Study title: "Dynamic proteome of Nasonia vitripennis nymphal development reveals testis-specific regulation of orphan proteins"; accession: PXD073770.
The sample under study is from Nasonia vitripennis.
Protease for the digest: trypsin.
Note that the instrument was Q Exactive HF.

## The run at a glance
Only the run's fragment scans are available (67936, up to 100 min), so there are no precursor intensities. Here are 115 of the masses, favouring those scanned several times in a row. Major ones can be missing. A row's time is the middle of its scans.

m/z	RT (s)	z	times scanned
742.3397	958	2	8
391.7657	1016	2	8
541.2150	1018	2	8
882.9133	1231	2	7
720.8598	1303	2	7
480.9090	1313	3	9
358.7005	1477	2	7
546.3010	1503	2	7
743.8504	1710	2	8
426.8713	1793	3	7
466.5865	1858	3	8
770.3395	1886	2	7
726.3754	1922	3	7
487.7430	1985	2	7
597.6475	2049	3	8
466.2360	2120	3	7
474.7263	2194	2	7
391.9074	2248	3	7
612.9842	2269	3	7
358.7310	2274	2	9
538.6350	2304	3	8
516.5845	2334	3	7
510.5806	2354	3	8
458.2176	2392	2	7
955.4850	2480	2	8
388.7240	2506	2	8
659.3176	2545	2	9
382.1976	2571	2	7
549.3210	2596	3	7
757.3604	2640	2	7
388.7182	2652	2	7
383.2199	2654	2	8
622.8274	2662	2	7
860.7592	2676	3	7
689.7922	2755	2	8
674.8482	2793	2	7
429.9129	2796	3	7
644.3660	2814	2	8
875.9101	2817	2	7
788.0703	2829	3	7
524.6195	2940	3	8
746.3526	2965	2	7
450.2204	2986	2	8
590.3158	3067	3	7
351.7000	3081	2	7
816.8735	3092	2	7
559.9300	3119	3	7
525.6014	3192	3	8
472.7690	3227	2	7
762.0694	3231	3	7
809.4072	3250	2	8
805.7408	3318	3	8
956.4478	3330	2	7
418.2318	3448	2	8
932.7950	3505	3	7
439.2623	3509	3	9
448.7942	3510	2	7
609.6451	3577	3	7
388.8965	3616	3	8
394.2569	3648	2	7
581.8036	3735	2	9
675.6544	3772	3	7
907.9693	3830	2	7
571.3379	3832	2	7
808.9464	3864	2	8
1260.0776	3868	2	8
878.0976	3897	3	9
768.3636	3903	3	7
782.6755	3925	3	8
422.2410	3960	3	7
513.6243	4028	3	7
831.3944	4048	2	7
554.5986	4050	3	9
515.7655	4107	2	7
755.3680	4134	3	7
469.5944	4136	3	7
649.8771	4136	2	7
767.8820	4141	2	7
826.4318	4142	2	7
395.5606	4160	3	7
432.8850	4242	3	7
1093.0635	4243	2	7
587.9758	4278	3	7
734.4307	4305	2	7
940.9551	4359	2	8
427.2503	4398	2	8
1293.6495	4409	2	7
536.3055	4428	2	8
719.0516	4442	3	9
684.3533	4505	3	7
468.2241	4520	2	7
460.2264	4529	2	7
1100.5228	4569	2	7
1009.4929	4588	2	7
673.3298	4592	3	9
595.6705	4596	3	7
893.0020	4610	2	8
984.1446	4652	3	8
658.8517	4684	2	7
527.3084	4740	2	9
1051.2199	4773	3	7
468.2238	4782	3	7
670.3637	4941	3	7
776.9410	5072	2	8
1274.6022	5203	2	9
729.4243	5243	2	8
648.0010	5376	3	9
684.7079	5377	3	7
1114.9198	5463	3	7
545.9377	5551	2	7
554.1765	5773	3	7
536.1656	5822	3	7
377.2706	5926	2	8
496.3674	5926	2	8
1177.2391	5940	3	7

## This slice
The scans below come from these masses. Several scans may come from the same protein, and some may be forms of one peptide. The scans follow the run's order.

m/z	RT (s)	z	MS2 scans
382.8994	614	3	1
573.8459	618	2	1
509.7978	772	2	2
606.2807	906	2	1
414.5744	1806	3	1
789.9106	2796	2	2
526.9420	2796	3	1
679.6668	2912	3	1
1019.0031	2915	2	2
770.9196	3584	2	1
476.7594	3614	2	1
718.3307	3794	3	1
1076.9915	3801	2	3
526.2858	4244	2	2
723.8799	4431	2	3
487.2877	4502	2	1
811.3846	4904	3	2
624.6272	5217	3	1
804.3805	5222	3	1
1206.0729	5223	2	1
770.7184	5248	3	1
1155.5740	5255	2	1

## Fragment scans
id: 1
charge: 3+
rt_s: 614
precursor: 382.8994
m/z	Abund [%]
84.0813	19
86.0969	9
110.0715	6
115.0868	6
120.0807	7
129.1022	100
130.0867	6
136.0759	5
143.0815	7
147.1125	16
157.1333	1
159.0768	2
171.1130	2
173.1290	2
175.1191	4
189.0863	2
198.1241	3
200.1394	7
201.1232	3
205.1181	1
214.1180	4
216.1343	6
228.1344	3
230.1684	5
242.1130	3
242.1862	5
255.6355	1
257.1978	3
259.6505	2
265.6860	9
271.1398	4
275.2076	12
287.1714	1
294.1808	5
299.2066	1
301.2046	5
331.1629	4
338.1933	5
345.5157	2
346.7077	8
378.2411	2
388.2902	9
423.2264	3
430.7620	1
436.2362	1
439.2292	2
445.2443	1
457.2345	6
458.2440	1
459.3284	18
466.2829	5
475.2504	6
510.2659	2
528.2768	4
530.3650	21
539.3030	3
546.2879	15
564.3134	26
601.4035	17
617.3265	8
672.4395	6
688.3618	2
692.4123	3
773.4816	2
Fragment annotation: 147.1125 = y1 +K, 275.2076 = y2 +K, 388.2902 = y3 +I, 459.3284 = y4 +A, 230.1684 = y4++, 530.3650 = y5 +A, 265.6860 = y5++, 601.4035 = y6 +A, 301.2046 = y6++, 672.4395 = y7 +A, 773.4816 = y8 +T, 430.7620 = y9++ +S, 466.2829 = y10++ +A, 216.1343 = b2 +SK, 287.1714 = b3 +A, 475.2504 = b5 +ST, 546.2879 = b6 +A, 617.3265 = b7 +A, 688.3618 = b8 +A, 129.1022 = y1-H2O, 130.0867 = y1-NH3, 257.1978 = y2-H2O, 378.2411 = y8-H2O++, 198.1241 = b2-H2O, 528.2768 = b6-H2O, 115.0868 = int(AA-CO), 143.0815 = int(AA), 159.0768 = int(AS), 189.0863 = int(ST), 200.1394 = int(KA), 214.1180 = int(AAA), 242.1862 = int(IK), 331.1629 = int(ASTA), 84.0813 = Imm-K-NH3, 86.0969 = Imm-L/I
Proposed peptide: SKASTAAAAIKK
Match confidence: 0.99
Next best: none found
Source protein: E1 ubiquitin-activating enzyme (A0A7M7T829)

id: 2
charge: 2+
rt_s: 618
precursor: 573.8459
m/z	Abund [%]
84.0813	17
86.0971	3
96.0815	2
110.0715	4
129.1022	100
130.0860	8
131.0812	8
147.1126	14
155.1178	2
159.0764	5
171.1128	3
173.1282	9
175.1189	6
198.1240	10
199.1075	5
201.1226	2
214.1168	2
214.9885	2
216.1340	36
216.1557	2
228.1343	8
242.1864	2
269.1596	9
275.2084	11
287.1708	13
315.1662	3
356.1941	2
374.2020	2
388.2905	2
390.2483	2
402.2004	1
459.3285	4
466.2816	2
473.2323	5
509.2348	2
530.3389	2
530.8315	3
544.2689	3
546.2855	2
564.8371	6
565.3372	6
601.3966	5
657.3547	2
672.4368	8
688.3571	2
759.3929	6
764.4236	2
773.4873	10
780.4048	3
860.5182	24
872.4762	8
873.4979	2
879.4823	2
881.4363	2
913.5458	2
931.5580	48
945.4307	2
Same neutral mass as scan 1, in a different charge state and at about the same time. Shared peaks include scan 1's y1, y2, y3, y4, y6, y7, y8 and y10++.
Fragment annotation: 147.1126 = y1 +K, 275.2084 = y2 +K, 388.2905 = y3 +I, 459.3285 = y4 +A, 601.3966 = y6 +AA, 672.4368 = y7 +A, 773.4873 = y8 +T, 860.5182 = y9 +S, 931.5580 = y10 +A, 466.2816 = y10++, 216.1340 = b2 +SK, 287.1708 = b3 +A, 374.2020 = b4 +S, 546.2855 = b6 +TA, 688.3571 = b8 +AA, 759.3929 = b9 +A, 872.4762 = b10 +I, 129.1022 = y1-H2O, 130.0860 = y1-NH3, 913.5458 = y10-H2O, 198.1240 = b2-H2O, 199.1075 = b2-NH3, 269.1596 = b3-H2O, 356.1941 = b4-H2O, 564.8371 = prec-H2O++, 565.3372 = prec-NH3++, 131.0812 = int(AS-CO), 159.0764 = int(AS), 214.1168 = int(AAA), 242.1864 = int(IK), 315.1662 = int(TAAA), 84.0813 = Imm-K-NH3, 86.0971 = Imm-L/I
Proposed peptide: SKASTAAAAIKK
Match confidence: 0.99
Next best: none found
Source protein: E1 ubiquitin-activating enzyme (A0A7M7T829)

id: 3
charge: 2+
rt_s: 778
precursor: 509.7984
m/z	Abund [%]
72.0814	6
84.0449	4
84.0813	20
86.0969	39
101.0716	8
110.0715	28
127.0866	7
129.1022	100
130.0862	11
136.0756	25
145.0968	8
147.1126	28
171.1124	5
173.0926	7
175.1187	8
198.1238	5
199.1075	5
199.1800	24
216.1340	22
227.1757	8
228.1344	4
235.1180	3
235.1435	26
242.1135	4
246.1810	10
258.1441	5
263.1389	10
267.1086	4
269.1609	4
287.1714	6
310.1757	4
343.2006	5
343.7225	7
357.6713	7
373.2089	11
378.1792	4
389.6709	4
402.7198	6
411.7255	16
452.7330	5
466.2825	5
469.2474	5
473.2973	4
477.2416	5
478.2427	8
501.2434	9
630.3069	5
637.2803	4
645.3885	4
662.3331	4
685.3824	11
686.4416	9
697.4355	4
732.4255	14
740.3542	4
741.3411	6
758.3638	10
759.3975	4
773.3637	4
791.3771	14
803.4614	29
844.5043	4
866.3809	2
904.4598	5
Compared with scan 1, this peptide measures about 128.09 Da lighter. The peaks in common include scan 1's b2, b3 and y1. Moved by the same mass: scan 1's y8 to 645.3885 (y7 here).
Fragment annotation: 147.1126 = y1 +K, 645.3885 = y7, 732.4255 = y8 +S, 803.4614 = y9 +A, 466.2825 = y10++ +K, 216.1340 = b2 +SK, 287.1714 = b3 +A, 759.3975 = b9, 129.1022 = y1-H2O, 130.0862 = y1-NH3, 198.1238 = b2-H2O, 199.1075 = b2-NH3, 269.1609 = b3-H2O, 84.0813 = Imm-K-NH3, 86.0969 = Imm-L/I
Proposed peptide: SKASTAAAAIK
Match confidence: 0.99
Next best: none found
Source protein: E1 ubiquitin-activating enzyme (A0A7M7T829)

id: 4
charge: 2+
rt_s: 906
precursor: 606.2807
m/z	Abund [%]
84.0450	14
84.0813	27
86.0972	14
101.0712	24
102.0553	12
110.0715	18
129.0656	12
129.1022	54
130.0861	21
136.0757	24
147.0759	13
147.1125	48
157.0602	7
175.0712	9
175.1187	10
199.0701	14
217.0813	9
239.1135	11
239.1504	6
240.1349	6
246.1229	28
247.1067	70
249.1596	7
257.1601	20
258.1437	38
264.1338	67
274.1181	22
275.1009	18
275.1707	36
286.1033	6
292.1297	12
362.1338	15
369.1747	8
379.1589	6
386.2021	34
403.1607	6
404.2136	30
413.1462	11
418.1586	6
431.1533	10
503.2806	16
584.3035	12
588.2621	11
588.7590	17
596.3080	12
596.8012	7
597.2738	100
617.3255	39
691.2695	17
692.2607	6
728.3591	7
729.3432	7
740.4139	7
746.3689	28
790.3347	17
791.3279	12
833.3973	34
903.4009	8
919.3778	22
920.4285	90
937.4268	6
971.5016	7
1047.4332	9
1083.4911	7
Fragment annotation: 147.1125 = y1 +K, 275.1707 = y2 +Q, 404.2136 = y3 +E, 503.2806 = y4 +V, 617.3255 = y5 +N, 746.3689 = y6 +E, 833.3973 = y7 +S, 920.4285 = y8 +S, 1083.4911 = y9 +Y, 292.1297 = b2 +QY, 379.1589 = b3 +S, 129.1022 = y1-H2O, 130.0861 = y1-NH3, 257.1601 = y2-H2O, 258.1437 = y2-NH3, 386.2021 = y3-H2O, 728.3591 = y6-H2O, 729.3432 = y6-NH3, 903.4009 = y8-NH3, 274.1181 = b2-H2O, 275.1009 = b2-NH3, 362.1338 = b3-NH3, 691.2695 = b6-H2O, 790.3347 = b7-H2O, 919.3778 = b8-H2O, 1047.4332 = b9-H2O, 101.0712 = a1, 264.1338 = a2, 597.2738 = prec-H2O++, 147.0759 = int(SS-CO), 157.0602 = int(SS-H2O), 175.0712 = int(SS), 199.0701 = int(SE-H2O), 217.0813 = int(SE), 418.1586 = int(SSEN), 84.0450 = Imm-E-H2O, 84.0813 = Imm-K-NH3, 102.0553 = Imm-E, 136.0757 = Imm-Y
Proposed peptide: QYSSENVEQK
Match confidence: 0.99
Next best: none found
Source protein: 3-hydroxyisobutyryl-CoA hydrolase, mitochondrial (A0A7M7QK53)

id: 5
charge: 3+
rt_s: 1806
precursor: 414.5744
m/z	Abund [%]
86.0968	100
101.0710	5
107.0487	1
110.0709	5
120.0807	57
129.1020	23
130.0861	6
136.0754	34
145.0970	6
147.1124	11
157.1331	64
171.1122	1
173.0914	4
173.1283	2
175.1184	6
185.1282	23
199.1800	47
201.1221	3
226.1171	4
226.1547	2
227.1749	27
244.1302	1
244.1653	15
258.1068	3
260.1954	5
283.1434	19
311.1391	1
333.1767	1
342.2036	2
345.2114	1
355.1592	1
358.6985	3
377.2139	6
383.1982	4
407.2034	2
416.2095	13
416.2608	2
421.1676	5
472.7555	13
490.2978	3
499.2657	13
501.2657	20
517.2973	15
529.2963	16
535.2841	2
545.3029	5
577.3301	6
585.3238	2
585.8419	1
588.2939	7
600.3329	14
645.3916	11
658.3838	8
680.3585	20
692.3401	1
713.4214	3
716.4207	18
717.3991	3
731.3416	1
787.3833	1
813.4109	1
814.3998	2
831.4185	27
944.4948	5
Fragment annotation: 147.1124 = y1 +K, 244.1653 = y2 +P, 345.2114 = y3 +T, 588.2939 = y5 +DQ, 358.6985 = y6++ +K, 831.4185 = y7 +D, 416.2095 = y7++, 944.4948 = y8 +I, 472.7555 = y8++, 529.2963 = y9++ +L, 585.8419 = y10++ +L, 185.1282 = b2 +AL, 129.1020 = y1-H2O, 130.0861 = y1-NH3, 226.1547 = y2-H2O, 813.4109 = y7-H2O, 814.3998 = y7-NH3, 407.2034 = y7-H2O++, 577.3301 = y10-NH3++, 157.1331 = a2, 244.1302 = int(DK), 342.2036 = int(LID), 86.0968 = Imm-L/I, 101.0710 = Imm-Q
Proposed peptide: ALLIDKDQTPK
Match confidence: 0.99
Next best: none found
Source protein: 3-hydroxyisobutyryl-CoA hydrolase, mitochondrial (A0A7M7QK53)
Another precursor seems to contribute: ILVPAGEK/2 at m/z 413.76, with 227.1749 = b2, 333.1767 = y3, 501.2657 = y5, 600.3329 = y6, 713.4214 = y7

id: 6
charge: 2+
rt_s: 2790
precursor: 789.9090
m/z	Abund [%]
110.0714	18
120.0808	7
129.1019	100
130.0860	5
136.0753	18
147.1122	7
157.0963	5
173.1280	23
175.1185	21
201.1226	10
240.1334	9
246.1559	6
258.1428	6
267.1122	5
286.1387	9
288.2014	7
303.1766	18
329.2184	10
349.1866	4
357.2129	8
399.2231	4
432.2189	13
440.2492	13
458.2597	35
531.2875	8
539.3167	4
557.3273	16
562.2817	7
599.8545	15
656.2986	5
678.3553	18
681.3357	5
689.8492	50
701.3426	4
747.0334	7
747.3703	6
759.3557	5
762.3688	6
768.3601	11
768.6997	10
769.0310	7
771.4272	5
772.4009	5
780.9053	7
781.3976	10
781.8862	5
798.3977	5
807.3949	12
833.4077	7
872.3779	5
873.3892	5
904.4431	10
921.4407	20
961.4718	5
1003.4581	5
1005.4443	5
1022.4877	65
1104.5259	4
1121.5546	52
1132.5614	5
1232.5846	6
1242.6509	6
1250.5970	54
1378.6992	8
Fragment annotation: 175.1185 = y1 +R, 303.1766 = y2 +Q, 432.2189 = y3 +E, 531.2875 = y4 +V, 678.3553 = y5 +F, 807.3949 = y6 +E, 921.4407 = y7 +N, 1022.4877 = y8 +T, 1121.5546 = y9 +V, 1250.5970 = y10 +E, 1378.6992 = y11 +K, 689.8492 = y11++, 201.1226 = b2 +SL, 329.2184 = b3 +K, 458.2597 = b4 +E, 557.3273 = b5 +V, 1104.5259 = y9-NH3, 1232.5846 = y10-H2O, 681.3357 = y11-NH3++, 440.2492 = b4-H2O, 539.3167 = b5-H2O, 173.1280 = a2, 780.9053 = prec-H2O++, 781.3976 = prec-NH3++, 240.1334 = int(KE-H2O), 258.1428 = int(KE), 357.2129 = int(KEV), 120.0808 = Imm-F
Proposed peptide: SLKEVTNEFVEQR
Match confidence: 0.99
Next best: none found
Source protein: 3-hydroxyisobutyryl-CoA hydrolase, mitochondrial (A0A7M7QK53)

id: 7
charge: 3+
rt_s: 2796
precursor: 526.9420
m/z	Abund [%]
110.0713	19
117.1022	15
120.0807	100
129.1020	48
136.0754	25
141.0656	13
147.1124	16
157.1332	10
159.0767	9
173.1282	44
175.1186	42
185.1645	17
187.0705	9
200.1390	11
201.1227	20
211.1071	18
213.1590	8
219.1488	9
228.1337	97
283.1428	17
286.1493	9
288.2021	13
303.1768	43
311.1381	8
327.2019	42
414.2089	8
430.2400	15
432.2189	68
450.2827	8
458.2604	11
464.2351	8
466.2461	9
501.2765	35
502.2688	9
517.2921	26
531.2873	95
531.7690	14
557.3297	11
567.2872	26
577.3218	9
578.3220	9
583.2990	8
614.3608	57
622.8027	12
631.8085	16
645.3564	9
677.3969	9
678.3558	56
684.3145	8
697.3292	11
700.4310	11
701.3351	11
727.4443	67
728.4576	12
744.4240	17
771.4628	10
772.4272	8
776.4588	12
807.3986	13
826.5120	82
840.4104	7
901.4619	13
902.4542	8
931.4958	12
The same neutral mass as scan 6, in a different charge state and at about the same time. Shared peaks include scan 6's b4, b5, y1, y2, y3, y4, y5 and y6.
Fragment annotation: 175.1186 = y1 +R, 303.1768 = y2 +Q, 432.2189 = y3 +E, 531.2873 = y4 +V, 678.3558 = y5 +F, 807.3986 = y6 +E, 201.1227 = b2 +SL, 458.2604 = b4 +KE, 557.3297 = b5 +V, 901.4619 = b8 +TNE, 286.1493 = y2-NH3, 414.2089 = y3-H2O, 173.1282 = a2, 120.0807 = Imm-F
Proposed peptide: SLKEVTNEFVEQR
Match confidence: 0.99
Next best: none found
Source protein: 3-hydroxyisobutyryl-CoA hydrolase, mitochondrial (A0A7M7QK53)
Another precursor seems to contribute: VQVIIATPGR/2 at m/z 527.32, with 228.1337 = b2, 327.2019 = b3, 430.2400 = y4, 501.2765 = y5, 614.3608 = y6, 727.4443 = y7, 826.5120 = y8

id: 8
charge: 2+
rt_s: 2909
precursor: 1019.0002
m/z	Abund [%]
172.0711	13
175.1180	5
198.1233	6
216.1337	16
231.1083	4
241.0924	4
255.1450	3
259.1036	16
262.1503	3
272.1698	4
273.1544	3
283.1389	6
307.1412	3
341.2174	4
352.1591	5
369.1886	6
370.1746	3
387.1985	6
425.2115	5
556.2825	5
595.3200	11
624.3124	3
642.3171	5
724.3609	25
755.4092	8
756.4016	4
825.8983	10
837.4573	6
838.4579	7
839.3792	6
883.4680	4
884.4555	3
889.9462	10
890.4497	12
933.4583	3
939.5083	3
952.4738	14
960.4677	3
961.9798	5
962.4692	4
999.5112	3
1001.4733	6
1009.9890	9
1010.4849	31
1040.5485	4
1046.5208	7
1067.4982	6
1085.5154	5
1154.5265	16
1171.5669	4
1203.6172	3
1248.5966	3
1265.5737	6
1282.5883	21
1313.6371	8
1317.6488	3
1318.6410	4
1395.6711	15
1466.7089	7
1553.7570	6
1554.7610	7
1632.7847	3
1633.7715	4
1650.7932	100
Fragment annotation: 175.1180 = y1 +R, 262.1503 = y2 +S, 425.2115 = y3 +Y, 595.3200 = y5 +GL, 724.3609 = y6 +E, 839.3792 = y7 +D, 952.4738 = y8 +I, 1067.4982 = y9 +D, 1154.5265 = y10 +S, 1282.5883 = y11 +Q, 1395.6711 = y12 +I, 1466.7089 = y13 +A, 1553.7570 = y14 +S, 1650.7932 = y15 +P, 825.8983 = y15++, 889.9462 = y16++ +K, 933.4583 = y17++ +S, 961.9798 = y18++ +G, 172.0711 = b2 +NG, 259.1036 = b3 +S, 387.1985 = b4 +K, 642.3171 = b7 +PSA, 755.4092 = b8 +I, 883.4680 = b9 +Q, 1085.5154 = b11 +SD, 1313.6371 = b13 +ID, 1265.5737 = y11-NH3, 1632.7847 = y15-H2O, 1633.7715 = y15-NH3, 241.0924 = b3-H2O, 369.1886 = b4-H2O, 370.1746 = b4-NH3, 624.3124 = b7-H2O, 231.1083 = a3, 1009.9890 = prec-H2O++, 1010.4849 = prec-NH3++, 198.1233 = int(SK-H2O), 216.1337 = int(SK), 255.1450 = int(GSK-H2O), 273.1544 = int(GSK), 890.4497 = y16++ isotope, 1554.7610 = y14 isotope
Proposed peptide: NGSKPSAIQSDIDEGLYSR
Match confidence: 0.99
Next best: none found
Source protein: E1 ubiquitin-activating enzyme (A0A7M7T829)

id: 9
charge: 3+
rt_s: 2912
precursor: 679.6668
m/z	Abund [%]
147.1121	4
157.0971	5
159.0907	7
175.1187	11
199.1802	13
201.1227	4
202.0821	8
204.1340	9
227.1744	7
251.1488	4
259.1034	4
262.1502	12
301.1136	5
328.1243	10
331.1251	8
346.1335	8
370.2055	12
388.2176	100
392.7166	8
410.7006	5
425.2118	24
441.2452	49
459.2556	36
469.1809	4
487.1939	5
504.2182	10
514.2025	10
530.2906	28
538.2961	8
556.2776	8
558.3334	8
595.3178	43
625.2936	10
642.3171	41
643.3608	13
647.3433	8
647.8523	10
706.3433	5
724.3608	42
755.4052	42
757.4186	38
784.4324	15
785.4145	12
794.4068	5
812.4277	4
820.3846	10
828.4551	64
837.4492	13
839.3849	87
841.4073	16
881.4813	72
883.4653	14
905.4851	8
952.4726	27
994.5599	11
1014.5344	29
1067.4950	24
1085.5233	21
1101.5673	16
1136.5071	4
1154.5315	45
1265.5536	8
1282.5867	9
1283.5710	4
Same neutral mass as scan 8, at another charge and at about the same time. Shared peaks include scan 8's y3, y5, y6, y7, y8, y9, y10 and y11.
Fragment annotation: 175.1187 = y1 +R, 262.1502 = y2 +S, 425.2118 = y3 +Y, 538.2961 = y4 +L, 595.3178 = y5 +G, 724.3608 = y6 +E, 839.3849 = y7 +D, 952.4726 = y8 +I, 1067.4950 = y9 +D, 1154.5315 = y10 +S, 1282.5867 = y11 +Q, 259.1034 = b3 +NGS, 642.3171 = b7, 755.4052 = b8 +I, 883.4653 = b9 +Q, 1085.5233 = b11 +SD, 706.3433 = y6-H2O, 1136.5071 = y10-H2O, 1265.5536 = y11-NH3, 625.2936 = b7-NH3, 331.1251 = int(QSD), 370.2055 = int(GSKP)
Proposed peptide: NGSKPSAIQSDIDEGLYSR
Match confidence: 0.99
Next best: none found
Source protein: E1 ubiquitin-activating enzyme (A0A7M7T829)

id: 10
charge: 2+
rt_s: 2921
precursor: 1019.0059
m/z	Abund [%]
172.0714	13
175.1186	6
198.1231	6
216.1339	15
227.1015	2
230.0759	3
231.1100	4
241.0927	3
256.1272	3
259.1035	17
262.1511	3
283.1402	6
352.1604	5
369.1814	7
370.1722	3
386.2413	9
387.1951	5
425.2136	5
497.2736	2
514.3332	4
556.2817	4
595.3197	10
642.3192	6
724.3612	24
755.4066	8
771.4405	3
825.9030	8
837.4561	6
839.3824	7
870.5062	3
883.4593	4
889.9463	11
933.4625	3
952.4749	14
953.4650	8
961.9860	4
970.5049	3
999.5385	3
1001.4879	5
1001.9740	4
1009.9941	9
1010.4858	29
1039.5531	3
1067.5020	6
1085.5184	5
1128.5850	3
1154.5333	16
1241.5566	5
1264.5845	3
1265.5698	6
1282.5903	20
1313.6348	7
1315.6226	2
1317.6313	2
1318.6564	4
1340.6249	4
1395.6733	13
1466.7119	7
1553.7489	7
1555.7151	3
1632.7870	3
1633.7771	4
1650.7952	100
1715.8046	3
The same precursor as scan 8 and at about the same time. Shared peaks include that scan's y12, y13, y14, y15, y15++, y16++, y17++ and y18++.
Fragment annotation: 175.1186 = y1 +R, 262.1511 = y2 +S, 425.2136 = y3 +Y, 595.3197 = y5 +GL, 724.3612 = y6 +E, 839.3824 = y7 +D, 952.4749 = y8 +I, 1067.5020 = y9 +D, 1154.5333 = y10 +S, 1282.5903 = y11 +Q, 1395.6733 = y12 +I, 1466.7119 = y13 +A, 1553.7489 = y14 +S, 1650.7952 = y15 +P, 825.9030 = y15++, 889.9463 = y16++ +K, 933.4625 = y17++ +S, 961.9860 = y18++ +G, 172.0714 = b2 +NG, 259.1035 = b3 +S, 387.1951 = b4 +K, 642.3192 = b7 +PSA, 755.4066 = b8 +I, 883.4593 = b9 +Q, 970.5049 = b10 +S, 1085.5184 = b11 +D, 1313.6348 = b13 +ID, 1264.5845 = y11-H2O, 1265.5698 = y11-NH3, 1632.7870 = y15-H2O, 1633.7771 = y15-NH3, 241.0927 = b3-H2O, 370.1722 = b4-NH3, 953.4650 = b10-NH3, 231.1100 = a3, 1009.9941 = prec-H2O++, 1010.4858 = prec-NH3++, 198.1231 = int(SK-H2O), 216.1339 = int(SK), 256.1272 = int(PSA), 497.2736 = int(PSAIQ)
Proposed peptide: NGSKPSAIQSDIDEGLYSR
Match confidence: 0.90
Next best: none found
Source protein: E1 ubiquitin-activating enzyme (A0A7M7T829)

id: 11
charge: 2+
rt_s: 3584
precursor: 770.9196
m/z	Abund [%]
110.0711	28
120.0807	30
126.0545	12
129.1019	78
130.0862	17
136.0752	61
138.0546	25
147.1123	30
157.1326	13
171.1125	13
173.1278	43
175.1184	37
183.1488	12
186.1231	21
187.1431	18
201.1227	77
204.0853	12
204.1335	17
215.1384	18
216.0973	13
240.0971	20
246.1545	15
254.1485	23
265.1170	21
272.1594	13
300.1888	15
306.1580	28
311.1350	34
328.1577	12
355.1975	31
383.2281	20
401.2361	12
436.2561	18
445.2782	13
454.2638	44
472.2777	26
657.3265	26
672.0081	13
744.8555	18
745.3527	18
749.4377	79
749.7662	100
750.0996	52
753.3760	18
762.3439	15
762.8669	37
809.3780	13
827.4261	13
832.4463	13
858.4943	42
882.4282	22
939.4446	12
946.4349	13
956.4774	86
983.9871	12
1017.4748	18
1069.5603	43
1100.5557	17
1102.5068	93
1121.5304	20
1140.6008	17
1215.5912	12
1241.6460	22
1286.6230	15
Fragment annotation: 147.1123 = y1 +K, 204.1335 = y2 +G, 445.2782 = y4 +QL, 956.4774 = y10, 1069.5603 = y11 +L, 1140.6008 = y12 +A, 1241.6460 = y13 +T, 201.1227 = b2 +SL, 300.1888 = b3 +V, 401.2361 = b4 +T, 472.2777 = b5 +A, 129.1019 = y1-H2O, 130.0862 = y1-NH3, 186.1231 = y2-H2O, 882.4282 = y9-NH3, 939.4446 = y10-NH3, 383.2281 = b4-H2O, 454.2638 = b5-H2O, 173.1278 = a2, 254.1485 = int(VTA-H2O), 272.1594 = int(VTA)
Proposed peptide: SLVTALGQPGGDQLGK
Match confidence: 0.99
Next best: none found
Source protein: 3-hydroxyisobutyryl-CoA hydrolase, mitochondrial (A0A7M7QK53)

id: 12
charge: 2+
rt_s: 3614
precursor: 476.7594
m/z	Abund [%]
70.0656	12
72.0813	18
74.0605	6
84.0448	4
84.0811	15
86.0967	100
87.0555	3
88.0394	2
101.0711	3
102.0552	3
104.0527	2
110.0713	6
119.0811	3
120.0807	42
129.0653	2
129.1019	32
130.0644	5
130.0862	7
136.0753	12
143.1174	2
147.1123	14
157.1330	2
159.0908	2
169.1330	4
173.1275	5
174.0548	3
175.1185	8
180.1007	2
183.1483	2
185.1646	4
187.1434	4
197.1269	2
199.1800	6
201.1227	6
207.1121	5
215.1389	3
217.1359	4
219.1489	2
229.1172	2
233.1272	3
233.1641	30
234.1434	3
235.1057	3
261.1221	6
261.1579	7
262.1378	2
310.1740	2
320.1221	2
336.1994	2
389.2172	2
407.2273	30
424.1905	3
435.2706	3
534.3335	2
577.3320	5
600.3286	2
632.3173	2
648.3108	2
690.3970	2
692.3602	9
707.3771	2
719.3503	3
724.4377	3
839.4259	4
Fragment annotation: 147.1123 = y1 +K, 310.1740 = y2 +Y, 407.2273 = y3 +P, 577.3320 = y5 +GI, 692.3602 = y6 +D, 839.4259 = y7 +F, 261.1579 = b2 +LF, 129.1019 = y1-H2O, 130.0862 = y1-NH3, 389.2172 = y3-H2O, 233.1641 = a2, 233.1272 = int(PY-CO), 261.1221 = int(PY), 320.1221 = int(FDG), 70.0656 = Imm-P, 84.0811 = Imm-K-NH3, 86.0967 = Imm-L/I, 88.0394 = Imm-D, 120.0807 = Imm-F, 136.0753 = Imm-Y
Proposed peptide: LFDGIPYK
Match confidence: 0.99
Next best: none found
Source protein: Mitochondrial ribosomal protein S11 (100116681, A0A7M7G7V3)

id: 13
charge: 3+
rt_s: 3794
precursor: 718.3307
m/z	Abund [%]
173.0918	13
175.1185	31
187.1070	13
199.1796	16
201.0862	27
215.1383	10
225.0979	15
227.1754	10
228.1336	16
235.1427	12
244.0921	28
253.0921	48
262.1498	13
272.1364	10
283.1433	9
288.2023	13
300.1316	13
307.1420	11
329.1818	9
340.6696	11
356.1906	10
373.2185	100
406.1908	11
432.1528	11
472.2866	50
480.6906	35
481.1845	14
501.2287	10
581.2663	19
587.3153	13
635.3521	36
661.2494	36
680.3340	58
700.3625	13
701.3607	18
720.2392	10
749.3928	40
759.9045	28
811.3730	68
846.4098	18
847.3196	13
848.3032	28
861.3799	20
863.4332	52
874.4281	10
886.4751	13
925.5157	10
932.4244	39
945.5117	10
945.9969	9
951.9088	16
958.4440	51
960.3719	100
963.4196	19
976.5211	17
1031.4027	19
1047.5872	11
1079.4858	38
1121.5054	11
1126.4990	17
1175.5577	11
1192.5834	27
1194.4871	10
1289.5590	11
Fragment annotation: 175.1185 = y1 +R, 373.2185 = y3 +PT, 472.2866 = y4 +V, 635.3521 = y5 +Y, 749.3928 = y6 +N, 863.4332 = y7 +N, 976.5211 = y8 +L, 1192.5834 = y10 +SE, 201.0862 = b2 +AE, 432.1528 = b4 +AC[Carbamidomethyl], 720.2392 = b6 +C[Carbamidomethyl]Q, 848.3032 = b7 +Q, 356.1906 = y3-NH3, 228.1336 = y4-NH3++, 846.4098 = y7-NH3, 1175.5577 = y10-NH3, 932.4244 = y15-H2O++, 1031.4027 = b9-NH3, 173.0918 = a2, 329.1818 = int(QLS)
Proposed peptide: AEAC[Carbamidomethyl]C[Carbamidomethyl]QQLSELNNYVPTR
Match confidence: 0.99
Next best: none found
Source protein: E1 ubiquitin-activating enzyme (A0A7M7T829)

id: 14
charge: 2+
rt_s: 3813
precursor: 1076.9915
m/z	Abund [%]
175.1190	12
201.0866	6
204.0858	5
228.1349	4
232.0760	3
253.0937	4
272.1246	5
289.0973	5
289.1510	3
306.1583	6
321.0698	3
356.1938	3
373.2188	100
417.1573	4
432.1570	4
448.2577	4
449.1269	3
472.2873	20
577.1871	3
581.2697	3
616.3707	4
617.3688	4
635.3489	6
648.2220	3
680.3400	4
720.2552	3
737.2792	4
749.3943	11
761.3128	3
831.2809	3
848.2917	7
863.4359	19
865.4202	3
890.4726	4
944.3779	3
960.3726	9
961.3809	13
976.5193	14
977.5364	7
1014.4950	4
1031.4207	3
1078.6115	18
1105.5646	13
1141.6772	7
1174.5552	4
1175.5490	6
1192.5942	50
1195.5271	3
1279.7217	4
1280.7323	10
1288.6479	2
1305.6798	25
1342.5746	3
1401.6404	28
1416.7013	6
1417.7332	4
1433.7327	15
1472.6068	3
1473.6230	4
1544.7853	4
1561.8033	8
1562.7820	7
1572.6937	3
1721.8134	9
Same neutral mass as scan 13, in a different charge state and at about the same time. Recurring here: that scan's y1, y3, y4, y5, y6, y7, y8 and y10.
Fragment annotation: 175.1190 = y1 +R, 373.2188 = y3 +PT, 472.2873 = y4 +V, 635.3489 = y5 +Y, 749.3943 = y6 +N, 863.4359 = y7 +N, 976.5193 = y8 +L, 1105.5646 = y9 +E, 1192.5942 = y10 +S, 1305.6798 = y11 +L, 1433.7327 = y12 +Q, 1561.8033 = y13 +Q, 1721.8134 = y14 +C[Carbamidomethyl], 201.0866 = b2 +AE, 272.1246 = b3 +A, 432.1570 = b4 +C[Carbamidomethyl], 848.2917 = b7 +C[Carbamidomethyl]QQ, 961.3809 = b8 +L, 356.1938 = y3-NH3, 1288.6479 = y11-NH3, 1416.7013 = y12-NH3, 1544.7853 = y13-NH3, 831.2809 = b7-NH3, 228.1349 = int(LN), 232.0760 = int(AC[Carbamidomethyl]), 289.0973 = int(C[Carbamidomethyl]Q), 321.0698 = int(C[Carbamidomethyl]C[Carbamidomethyl]), 417.1573 = int(C[Carbamidomethyl]QQ), 449.1269 = int(C[Carbamidomethyl]C[Carbamidomethyl]Q), 577.1871 = int(C[Carbamidomethyl]C[Carbamidomethyl]QQ)
Proposed peptide: AEAC[Carbamidomethyl]C[Carbamidomethyl]QQLSELNNYVPTR
Match confidence: 0.99
Next best: none found
Source protein: E1 ubiquitin-activating enzyme (A0A7M7T829)

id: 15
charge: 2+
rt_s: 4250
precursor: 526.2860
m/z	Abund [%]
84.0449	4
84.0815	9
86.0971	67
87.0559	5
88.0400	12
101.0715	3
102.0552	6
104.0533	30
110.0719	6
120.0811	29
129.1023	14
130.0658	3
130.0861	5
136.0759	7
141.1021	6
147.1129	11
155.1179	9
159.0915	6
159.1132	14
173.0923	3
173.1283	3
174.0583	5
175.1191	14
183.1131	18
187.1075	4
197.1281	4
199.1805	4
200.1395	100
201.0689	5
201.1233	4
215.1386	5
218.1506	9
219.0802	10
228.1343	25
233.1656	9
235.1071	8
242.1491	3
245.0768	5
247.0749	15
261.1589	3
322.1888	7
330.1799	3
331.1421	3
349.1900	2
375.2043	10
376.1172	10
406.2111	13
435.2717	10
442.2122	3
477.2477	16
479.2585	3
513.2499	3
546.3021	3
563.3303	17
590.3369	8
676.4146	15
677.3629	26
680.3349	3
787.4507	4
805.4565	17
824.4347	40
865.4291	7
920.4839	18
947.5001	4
Fragment annotation: 147.1129 = y1 +K, 218.1506 = y2 +A, 349.1900 = y3 +M, 406.2111 = y4 +G, 477.2477 = y5 +A, 590.3369 = y6 +I, 677.3629 = y7 +S, 824.4347 = y8 +F, 228.1343 = b2 +NL, 375.2043 = b3 +F, 129.1023 = y1-H2O, 130.0861 = y1-NH3, 201.1233 = y2-NH3, 330.1799 = y7-H2O++, 920.4839 = y9-NH3, 87.0559 = a1, 200.1395 = a2, 233.1656 = int(LF-CO), 235.1071 = int(FS), 242.1491 = int(IAG), 261.1589 = int(LF), 331.1421 = int(AGMA), 84.0815 = Imm-K-NH3, 86.0971 = Imm-L/I, 104.0533 = Imm-M, 120.0811 = Imm-F
Proposed peptide: NLFSIAGMAK
Match confidence: 0.99
Next best: none found
Source protein: E1 ubiquitin-activating enzyme (A0A7M7T829)
Another precursor seems to contribute: MDELQLFR/2 at m/z 526.27, with 175.1191 = y1, 247.0749 = b2, 322.1888 = y2, 376.1172 = b3, 435.2717 = y3, 563.3303 = y4, 676.4146 = y5, 805.4565 = y6

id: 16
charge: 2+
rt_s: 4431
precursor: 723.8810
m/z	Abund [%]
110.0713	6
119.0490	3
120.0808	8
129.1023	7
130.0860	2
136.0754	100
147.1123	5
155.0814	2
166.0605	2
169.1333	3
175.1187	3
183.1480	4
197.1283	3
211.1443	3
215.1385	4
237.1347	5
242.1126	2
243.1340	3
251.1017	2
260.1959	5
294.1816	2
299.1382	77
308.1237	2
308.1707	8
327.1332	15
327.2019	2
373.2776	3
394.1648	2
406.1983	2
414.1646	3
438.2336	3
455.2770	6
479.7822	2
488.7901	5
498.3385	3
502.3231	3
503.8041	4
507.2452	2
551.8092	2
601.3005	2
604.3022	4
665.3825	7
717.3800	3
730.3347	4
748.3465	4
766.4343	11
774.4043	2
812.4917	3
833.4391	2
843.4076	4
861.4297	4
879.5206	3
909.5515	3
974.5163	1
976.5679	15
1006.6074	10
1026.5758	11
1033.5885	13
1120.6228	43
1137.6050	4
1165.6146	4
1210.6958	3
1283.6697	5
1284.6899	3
Fragment annotation: 147.1123 = y1 +K, 260.1959 = y2 +L, 373.2776 = y3 +I, 502.3231 = y4 +E, 665.3825 = y5 +Y, 766.4343 = y6 +T, 879.5206 = y7 +L, 976.5679 = y8 +P, 488.7901 = y8++, 1033.5885 = y9 +G, 1120.6228 = y10 +S, 1283.6697 = y11 +Y, 327.1332 = b2 +YY, 414.1646 = b3 +S, 129.1023 = y1-H2O, 130.0860 = y1-NH3, 479.7822 = y8-H2O++, 551.8092 = y10-H2O++, 299.1382 = a2, 155.0814 = int(GP), 183.1480 = int(PL-CO), 197.1283 = int(LT-H2O), 211.1443 = int(PL), 215.1385 = int(LT), 242.1126 = int(SGP), 243.1340 = int(EI), 251.1017 = int(YS), 308.1237 = int(YSG), 406.1983 = int(YEI), 507.2452 = int(LTYE), 717.3800 = int(PLTYEI), 136.0754 = Imm-Y
Proposed peptide: YYSGPLTYEILK
Match confidence: 0.99
Next best: none found
Source protein: E1 ubiquitin-activating enzyme (A0A7M7T829)

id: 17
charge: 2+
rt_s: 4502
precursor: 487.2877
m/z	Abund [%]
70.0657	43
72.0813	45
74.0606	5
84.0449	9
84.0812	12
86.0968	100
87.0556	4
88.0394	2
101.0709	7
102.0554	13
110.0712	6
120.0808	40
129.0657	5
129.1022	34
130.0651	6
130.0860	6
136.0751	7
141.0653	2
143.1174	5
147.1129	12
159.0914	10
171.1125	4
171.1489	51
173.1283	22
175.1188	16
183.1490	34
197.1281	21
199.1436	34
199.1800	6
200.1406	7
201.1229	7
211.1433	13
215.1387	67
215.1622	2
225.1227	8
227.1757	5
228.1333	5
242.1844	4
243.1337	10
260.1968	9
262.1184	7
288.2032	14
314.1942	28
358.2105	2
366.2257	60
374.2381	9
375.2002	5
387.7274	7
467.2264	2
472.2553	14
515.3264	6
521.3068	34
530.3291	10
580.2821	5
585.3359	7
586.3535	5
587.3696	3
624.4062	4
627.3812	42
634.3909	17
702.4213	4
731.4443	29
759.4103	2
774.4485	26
Fragment annotation: 147.1129 = y1 +K, 260.1968 = y2 +I, 374.2381 = y3 +N, 521.3068 = y4 +F, 634.3909 = y5 +I, 731.4443 = y6 +P, 366.2257 = y6++, 243.1337 = b2 +EL, 129.1022 = y1-H2O, 130.0860 = y1-NH3, 242.1844 = y2-H2O, 225.1227 = b2-H2O, 102.0554 = a1, 215.1387 = a2, 183.1490 = int(LP-CO), 200.1406 = int(NI-CO), 211.1433 = int(LP), 228.1333 = int(NI), 262.1184 = int(FN), 358.2105 = int(PIF), 375.2002 = int(IFN), 472.2553 = int(PIFN), 585.3359 = int(PIFNI), 70.0657 = Imm-P, 84.0449 = Imm-E-H2O, 84.0812 = Imm-K-NH3, 86.0968 = Imm-L/I, 87.0556 = Imm-N, 120.0808 = Imm-F
Proposed peptide: ELPIFNIK
Match confidence: 0.99
Next best: none found
Source protein: Mitochondrial ribosomal protein S11 (100116681, A0A7M7G7V3)

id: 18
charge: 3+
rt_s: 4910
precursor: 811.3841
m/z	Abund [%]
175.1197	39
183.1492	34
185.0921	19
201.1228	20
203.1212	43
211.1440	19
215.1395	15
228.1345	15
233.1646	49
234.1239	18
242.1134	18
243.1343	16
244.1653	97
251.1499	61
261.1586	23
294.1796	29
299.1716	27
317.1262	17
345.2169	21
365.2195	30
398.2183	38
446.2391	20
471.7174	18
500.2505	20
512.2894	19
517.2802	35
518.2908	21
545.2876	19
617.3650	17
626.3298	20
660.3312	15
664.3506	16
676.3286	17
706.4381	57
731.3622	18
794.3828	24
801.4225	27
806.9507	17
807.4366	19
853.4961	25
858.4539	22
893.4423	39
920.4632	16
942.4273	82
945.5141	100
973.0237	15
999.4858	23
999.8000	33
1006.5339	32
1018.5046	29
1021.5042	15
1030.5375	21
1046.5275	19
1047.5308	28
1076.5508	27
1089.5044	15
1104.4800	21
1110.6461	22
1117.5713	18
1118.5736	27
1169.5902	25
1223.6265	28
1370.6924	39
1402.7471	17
Fragment annotation: 175.1197 = y1 +R, 942.4273 = y8, 471.7174 = y8++, 1089.5044 = y9 +F
Proposed peptide: SVDIDGLGVQEDLFPDENTPNR isolated at M+2
Match confidence: 0.40
Next best: SVDIDGLGVQ[Deamidated]EDLFPDENTPNR isolated at M+1 (confidence 0.15)
Deamidation and a 13C precursor both add about 1 Da.
Source protein: Mitochondrial ribosomal protein S11 (100116681, A0A7M7G7V3), if the peptide is right

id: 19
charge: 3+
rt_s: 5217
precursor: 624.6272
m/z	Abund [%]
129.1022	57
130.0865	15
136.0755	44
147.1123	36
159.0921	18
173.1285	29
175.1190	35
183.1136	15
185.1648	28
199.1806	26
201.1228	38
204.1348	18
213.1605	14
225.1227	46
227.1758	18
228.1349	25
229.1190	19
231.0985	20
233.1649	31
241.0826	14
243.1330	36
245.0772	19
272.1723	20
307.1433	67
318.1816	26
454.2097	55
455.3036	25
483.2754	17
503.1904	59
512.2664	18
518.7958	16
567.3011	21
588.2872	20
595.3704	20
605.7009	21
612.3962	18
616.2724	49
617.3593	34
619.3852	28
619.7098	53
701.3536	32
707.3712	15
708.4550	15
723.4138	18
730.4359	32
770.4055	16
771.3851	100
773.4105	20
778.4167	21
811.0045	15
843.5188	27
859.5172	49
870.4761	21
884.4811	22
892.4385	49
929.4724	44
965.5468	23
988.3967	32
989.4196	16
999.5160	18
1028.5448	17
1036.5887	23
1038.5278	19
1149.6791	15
Fragment annotation: 147.1123 = y1 +K, 307.1433 = y2 +C[Carbamidomethyl], 454.2097 = y3 +F, 567.3011 = y4 +L, 771.3851 = y6 +FG, 884.4811 = y7 +L, 999.5160 = y8 +D, 228.1349 = b2 +LN, 503.1904 = b4 +C[Carbamidomethyl]D, 616.2724 = b5 +I, 988.3967 = b8 +QED, 129.1022 = y1-H2O, 130.0865 = y1-NH3, 318.1816 = int(LFG)
Proposed peptide: LNC[Carbamidomethyl]DIQEDLFGLFC[Carbamidomethyl]K
Match confidence: 0.99
Next best: none found
Source protein: E1 ubiquitin-activating enzyme (A0A7M7T829)

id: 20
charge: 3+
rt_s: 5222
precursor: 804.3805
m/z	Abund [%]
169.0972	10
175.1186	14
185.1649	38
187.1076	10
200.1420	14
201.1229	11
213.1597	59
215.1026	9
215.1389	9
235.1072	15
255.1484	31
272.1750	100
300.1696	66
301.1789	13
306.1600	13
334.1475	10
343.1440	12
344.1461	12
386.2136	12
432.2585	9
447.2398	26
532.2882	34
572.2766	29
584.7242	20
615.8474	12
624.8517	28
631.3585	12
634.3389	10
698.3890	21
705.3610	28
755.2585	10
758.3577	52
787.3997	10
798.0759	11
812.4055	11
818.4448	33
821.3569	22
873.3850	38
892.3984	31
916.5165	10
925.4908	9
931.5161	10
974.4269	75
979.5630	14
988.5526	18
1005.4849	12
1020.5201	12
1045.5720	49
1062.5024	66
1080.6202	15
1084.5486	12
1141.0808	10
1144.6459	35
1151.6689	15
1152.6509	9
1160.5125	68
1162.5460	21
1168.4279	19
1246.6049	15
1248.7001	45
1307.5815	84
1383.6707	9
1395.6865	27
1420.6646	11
Fragment annotation: 705.3610 = y6, 818.4448 = y7 +I, 931.5161 = y8 +I, 988.5526 = y9 +G, 1045.5720 = y10 +G, 1144.6459 = y11 +V, 755.2585 = b7, 1168.4279 = b11
Proposed peptide: TSC[Carbamidomethyl]GDFSPMNAVVGGIIAQEVMK
Match confidence: 0.90
Next best: none found
Source protein: E1 ubiquitin-activating enzyme (A0A7M7T829)

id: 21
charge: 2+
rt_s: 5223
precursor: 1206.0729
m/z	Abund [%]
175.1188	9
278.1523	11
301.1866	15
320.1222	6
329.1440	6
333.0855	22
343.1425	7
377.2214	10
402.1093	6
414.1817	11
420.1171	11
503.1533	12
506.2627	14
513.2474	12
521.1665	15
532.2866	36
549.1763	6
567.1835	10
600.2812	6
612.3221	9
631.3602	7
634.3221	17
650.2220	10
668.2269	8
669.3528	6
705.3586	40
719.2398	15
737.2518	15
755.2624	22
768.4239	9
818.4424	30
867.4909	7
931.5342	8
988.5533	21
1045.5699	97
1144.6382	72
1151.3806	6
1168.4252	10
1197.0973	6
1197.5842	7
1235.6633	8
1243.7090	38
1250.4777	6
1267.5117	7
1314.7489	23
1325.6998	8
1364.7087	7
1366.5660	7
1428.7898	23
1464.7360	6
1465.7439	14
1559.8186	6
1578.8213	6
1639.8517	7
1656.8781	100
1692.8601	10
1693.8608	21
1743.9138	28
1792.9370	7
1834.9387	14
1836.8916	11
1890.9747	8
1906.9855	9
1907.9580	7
The same neutral mass as scan 20, at another charge and at about the same time. Shared peaks include that scan's b7, b11, y6, y7, y8, y9, y10 and y11.
Fragment annotation: 278.1523 = y2 +MK, 377.2214 = y3 +V, 506.2627 = y4 +E, 634.3221 = y5 +Q, 705.3586 = y6 +A, 818.4424 = y7 +I, 931.5342 = y8 +I, 988.5533 = y9 +G, 1045.5699 = y10 +G, 1144.6382 = y11 +V, 1243.7090 = y12 +V, 1314.7489 = y13 +A, 1428.7898 = y14 +N, 1559.8186 = y15 +M, 1656.8781 = y16 +P, 1743.9138 = y17 +S, 1890.9747 = y18 +F, 521.1665 = b5, 668.2269 = b6 +F, 755.2624 = b7 +S, 1168.4252 = b11, 1267.5117 = b12 +V, 1366.5660 = b13 +V, 1639.8517 = y16-NH3, 503.1533 = b5-H2O, 650.2220 = b6-H2O, 737.2518 = b7-H2O, 1250.4777 = b12-NH3, 329.1440 = int(AQE), 333.0855 = int(C[Carbamidomethyl]GD), 343.1425 = int(PMN), 414.1817 = int(PMNA), 420.1171 = int(SC[Carbamidomethyl]GD), 513.2474 = int(PMNAV)
Proposed peptide: TSC[Carbamidomethyl]GDFSPMNAVVGGIIAQEVMK
Match confidence: 0.99
Next best: none found
Source protein: E1 ubiquitin-activating enzyme (A0A7M7T829)
Another precursor seems to contribute: FDGALNVDLTEFQTNLVPYPR/2 at m/z 1205.11, with 175.1188 = y1, 320.1222 = b3, 532.2866 = y4, 631.3602 = y5, 1692.8601 = y14

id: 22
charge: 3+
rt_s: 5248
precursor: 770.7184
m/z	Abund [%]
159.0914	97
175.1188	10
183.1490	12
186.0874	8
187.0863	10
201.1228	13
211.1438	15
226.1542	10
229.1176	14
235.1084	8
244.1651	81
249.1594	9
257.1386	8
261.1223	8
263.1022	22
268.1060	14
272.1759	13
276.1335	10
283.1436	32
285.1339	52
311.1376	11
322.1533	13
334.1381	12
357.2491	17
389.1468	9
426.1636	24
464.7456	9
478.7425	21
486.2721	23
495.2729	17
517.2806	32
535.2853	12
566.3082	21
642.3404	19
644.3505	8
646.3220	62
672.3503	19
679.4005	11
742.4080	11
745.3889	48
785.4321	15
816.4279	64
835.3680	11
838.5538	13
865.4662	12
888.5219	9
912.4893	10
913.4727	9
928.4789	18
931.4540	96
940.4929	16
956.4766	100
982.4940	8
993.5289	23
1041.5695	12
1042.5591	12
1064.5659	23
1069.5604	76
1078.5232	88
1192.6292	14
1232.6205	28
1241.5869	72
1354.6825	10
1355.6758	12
Fragment annotation: 244.1651 = y2 +PK, 357.2491 = y3 +L, 517.2806 = y4 +C[Carbamidomethyl], 646.3220 = y5 +E, 745.3889 = y6 +V, 816.4279 = y7 +A, 931.4540 = y8 +D, 1078.5232 = y9 +F, 1241.5869 = y10 +Y, 285.1339 = b2 +FH, 495.2729 = b4 +PI, 642.3404 = b5 +F, 956.4766 = b7 +QW, 478.7425 = b7++, 1069.5604 = b8 +L, 535.2853 = b8++, 1232.6205 = b9 +Y, 226.1542 = y2-H2O, 257.1386 = a2, 928.4789 = a7, 1041.5695 = a8, 183.1490 = int(PI-CO), 201.1228 = int(VE-CO), 211.1438 = int(PI), 229.1176 = int(VE), 235.1084 = int(FD-CO), 263.1022 = int(FD), 276.1335 = int(FQ), 283.1436 = int(YF-CO), 311.1376 = int(YF), 334.1381 = int(FDA), 389.1468 = int(VEC[Carbamidomethyl]), 426.1636 = int(YFD), 486.2721 = int(PIFQ), 672.3503 = int(PIFQW), 785.4321 = int(PIFQWL), 159.0914 = Imm-W
Proposed peptide: FHPIFQWLYFDAVEC[Carbamidomethyl]LPK
Match confidence: 0.99
Next best: none found
Source protein: E1 ubiquitin-activating enzyme (A0A7M7T829)
Another precursor seems to contribute: WYQAGAWLPFFR/2 at m/z 771.39, with 175.1188 = y1, 566.3082 = y4, 865.4662 = y6, 993.5289 = y8, 1064.5659 = y9, 1192.6292 = y10

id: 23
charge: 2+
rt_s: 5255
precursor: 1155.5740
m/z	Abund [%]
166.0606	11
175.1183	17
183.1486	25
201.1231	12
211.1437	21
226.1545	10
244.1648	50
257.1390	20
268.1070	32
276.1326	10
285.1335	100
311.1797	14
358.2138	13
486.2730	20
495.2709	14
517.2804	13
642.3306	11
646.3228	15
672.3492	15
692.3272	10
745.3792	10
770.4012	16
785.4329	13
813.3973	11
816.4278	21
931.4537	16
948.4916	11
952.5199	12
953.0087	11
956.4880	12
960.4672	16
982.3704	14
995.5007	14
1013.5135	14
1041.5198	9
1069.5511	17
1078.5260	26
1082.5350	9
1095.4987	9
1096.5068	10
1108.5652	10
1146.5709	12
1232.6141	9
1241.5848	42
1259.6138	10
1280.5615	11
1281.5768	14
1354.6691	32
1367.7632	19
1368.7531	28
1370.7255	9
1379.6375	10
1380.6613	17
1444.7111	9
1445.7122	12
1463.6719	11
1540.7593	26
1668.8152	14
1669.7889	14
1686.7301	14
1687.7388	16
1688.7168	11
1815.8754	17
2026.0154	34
The same neutral mass as scan 22, in a different charge state and at about the same time. The peaks in common include scan 22's y2, y4, y5, y6, y7, y8, y9 and y10.
Fragment annotation: 244.1648 = y2 +PK, 517.2804 = y4 +C[Carbamidomethyl]L, 646.3228 = y5 +E, 745.3792 = y6 +V, 816.4278 = y7 +A, 931.4537 = y8 +D, 1078.5260 = y9 +F, 1241.5848 = y10 +Y, 1354.6691 = y11 +L, 1540.7593 = y12 +W, 1668.8152 = y13 +Q, 1815.8754 = y14 +F, 2026.0154 = y16 +PI, 1013.5135 = y16++, 285.1335 = b2 +FH, 495.2709 = b4 +PI, 642.3306 = b5 +F, 770.4012 = b6 +Q, 956.4880 = b7 +W, 1069.5511 = b8 +L, 1232.6141 = b9 +Y, 1082.5350 = b17++, 226.1545 = y2-H2O, 257.1390 = a2, 1146.5709 = prec-H2O++, 183.1486 = int(PI-CO), 211.1437 = int(PI), 276.1326 = int(FQ), 358.2138 = int(PIF), 486.2730 = int(PIFQ), 672.3492 = int(PIFQW), 785.4329 = int(PIFQWL)
Proposed peptide: FHPIFQWLYFDAVEC[Carbamidomethyl]LPK
Match confidence: 0.99
Next best: none found
Source protein: E1 ubiquitin-activating enzyme (A0A7M7T829)

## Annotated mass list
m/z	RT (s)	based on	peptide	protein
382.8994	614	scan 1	SKASTAAAAIKK	E1 ubiquitin-activating enzyme (A0A7M7T829)
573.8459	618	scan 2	SKASTAAAAIKK	E1 ubiquitin-activating enzyme (A0A7M7T829)
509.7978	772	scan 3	SKASTAAAAIK	E1 ubiquitin-activating enzyme (A0A7M7T829)
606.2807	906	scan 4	QYSSENVEQK	3-hydroxyisobutyryl-CoA hydrolase, mitochondrial (A0A7M7QK53)
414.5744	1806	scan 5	ALLIDKDQTPK	3-hydroxyisobutyryl-CoA hydrolase, mitochondrial (A0A7M7QK53)
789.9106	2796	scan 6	SLKEVTNEFVEQR	3-hydroxyisobutyryl-CoA hydrolase, mitochondrial (A0A7M7QK53)
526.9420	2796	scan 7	SLKEVTNEFVEQR	3-hydroxyisobutyryl-CoA hydrolase, mitochondrial (A0A7M7QK53)
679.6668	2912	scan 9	NGSKPSAIQSDIDEGLYSR	E1 ubiquitin-activating enzyme (A0A7M7T829)
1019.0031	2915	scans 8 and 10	NGSKPSAIQSDIDEGLYSR	E1 ubiquitin-activating enzyme (A0A7M7T829)
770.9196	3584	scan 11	SLVTALGQPGGDQLGK	3-hydroxyisobutyryl-CoA hydrolase, mitochondrial (A0A7M7QK53)
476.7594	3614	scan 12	LFDGIPYK	Mitochondrial ribosomal protein S11 (A0A7M7G7V3)
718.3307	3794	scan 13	AEAC[Carbamidomethyl]C[Carbamidomethyl]QQLSELNNYVPTR	E1 ubiquitin-activating enzyme (A0A7M7T829)
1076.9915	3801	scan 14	AEAC[Carbamidomethyl]C[Carbamidomethyl]QQLSELNNYVPTR	E1 ubiquitin-activating enzyme (A0A7M7T829)
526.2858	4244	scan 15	NLFSIAGMAK	E1 ubiquitin-activating enzyme (A0A7M7T829)
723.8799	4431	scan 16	YYSGPLTYEILK	E1 ubiquitin-activating enzyme (A0A7M7T829)
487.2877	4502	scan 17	ELPIFNIK	Mitochondrial ribosomal protein S11 (A0A7M7G7V3)
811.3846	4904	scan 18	SVDIDGLGVQEDLFPDENTPNR isolated at M+2 (only a guess)	Mitochondrial ribosomal protein S11 (A0A7M7G7V3), if the peptide is right
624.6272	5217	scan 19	LNC[Carbamidomethyl]DIQEDLFGLFC[Carbamidomethyl]K	E1 ubiquitin-activating enzyme (A0A7M7T829)
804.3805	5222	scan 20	TSC[Carbamidomethyl]GDFSPMNAVVGGIIAQEVMK	E1 ubiquitin-activating enzyme (A0A7M7T829)
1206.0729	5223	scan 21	TSC[Carbamidomethyl]GDFSPMNAVVGGIIAQEVMK	E1 ubiquitin-activating enzyme (A0A7M7T829)
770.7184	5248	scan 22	FHPIFQWLYFDAVEC[Carbamidomethyl]LPK	E1 ubiquitin-activating enzyme (A0A7M7T829)
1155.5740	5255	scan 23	FHPIFQWLYFDAVEC[Carbamidomethyl]LPK	E1 ubiquitin-activating enzyme (A0A7M7T829)

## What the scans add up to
- Scans 1, 2, 3, 8, 9, 10, 13, 14, 15, 16, 19, 20, 21, 22 and 23: 9 peptides of E1 ubiquitin-activating enzyme (A0A7M7T829). These scans cover residues 29-57, 128-157, 371-408, 414-431 and 523-534 of its 1050 residues.
- Scans 4, 5, 6, 7 and 11: 4 peptides of 3-hydroxyisobutyryl-CoA hydrolase, mitochondrial (A0A7M7QK53). These scans cover residues 102-117, 244-253, 344-354 and 359-371 of its 386 residues.
- Scans 12 and 17: 2 peptides of Mitochondrial ribosomal protein S11 (100116681, A0A7M7G7V3). These scans cover residues 92-107 of its 212 residues. Scan 18 may belong here too.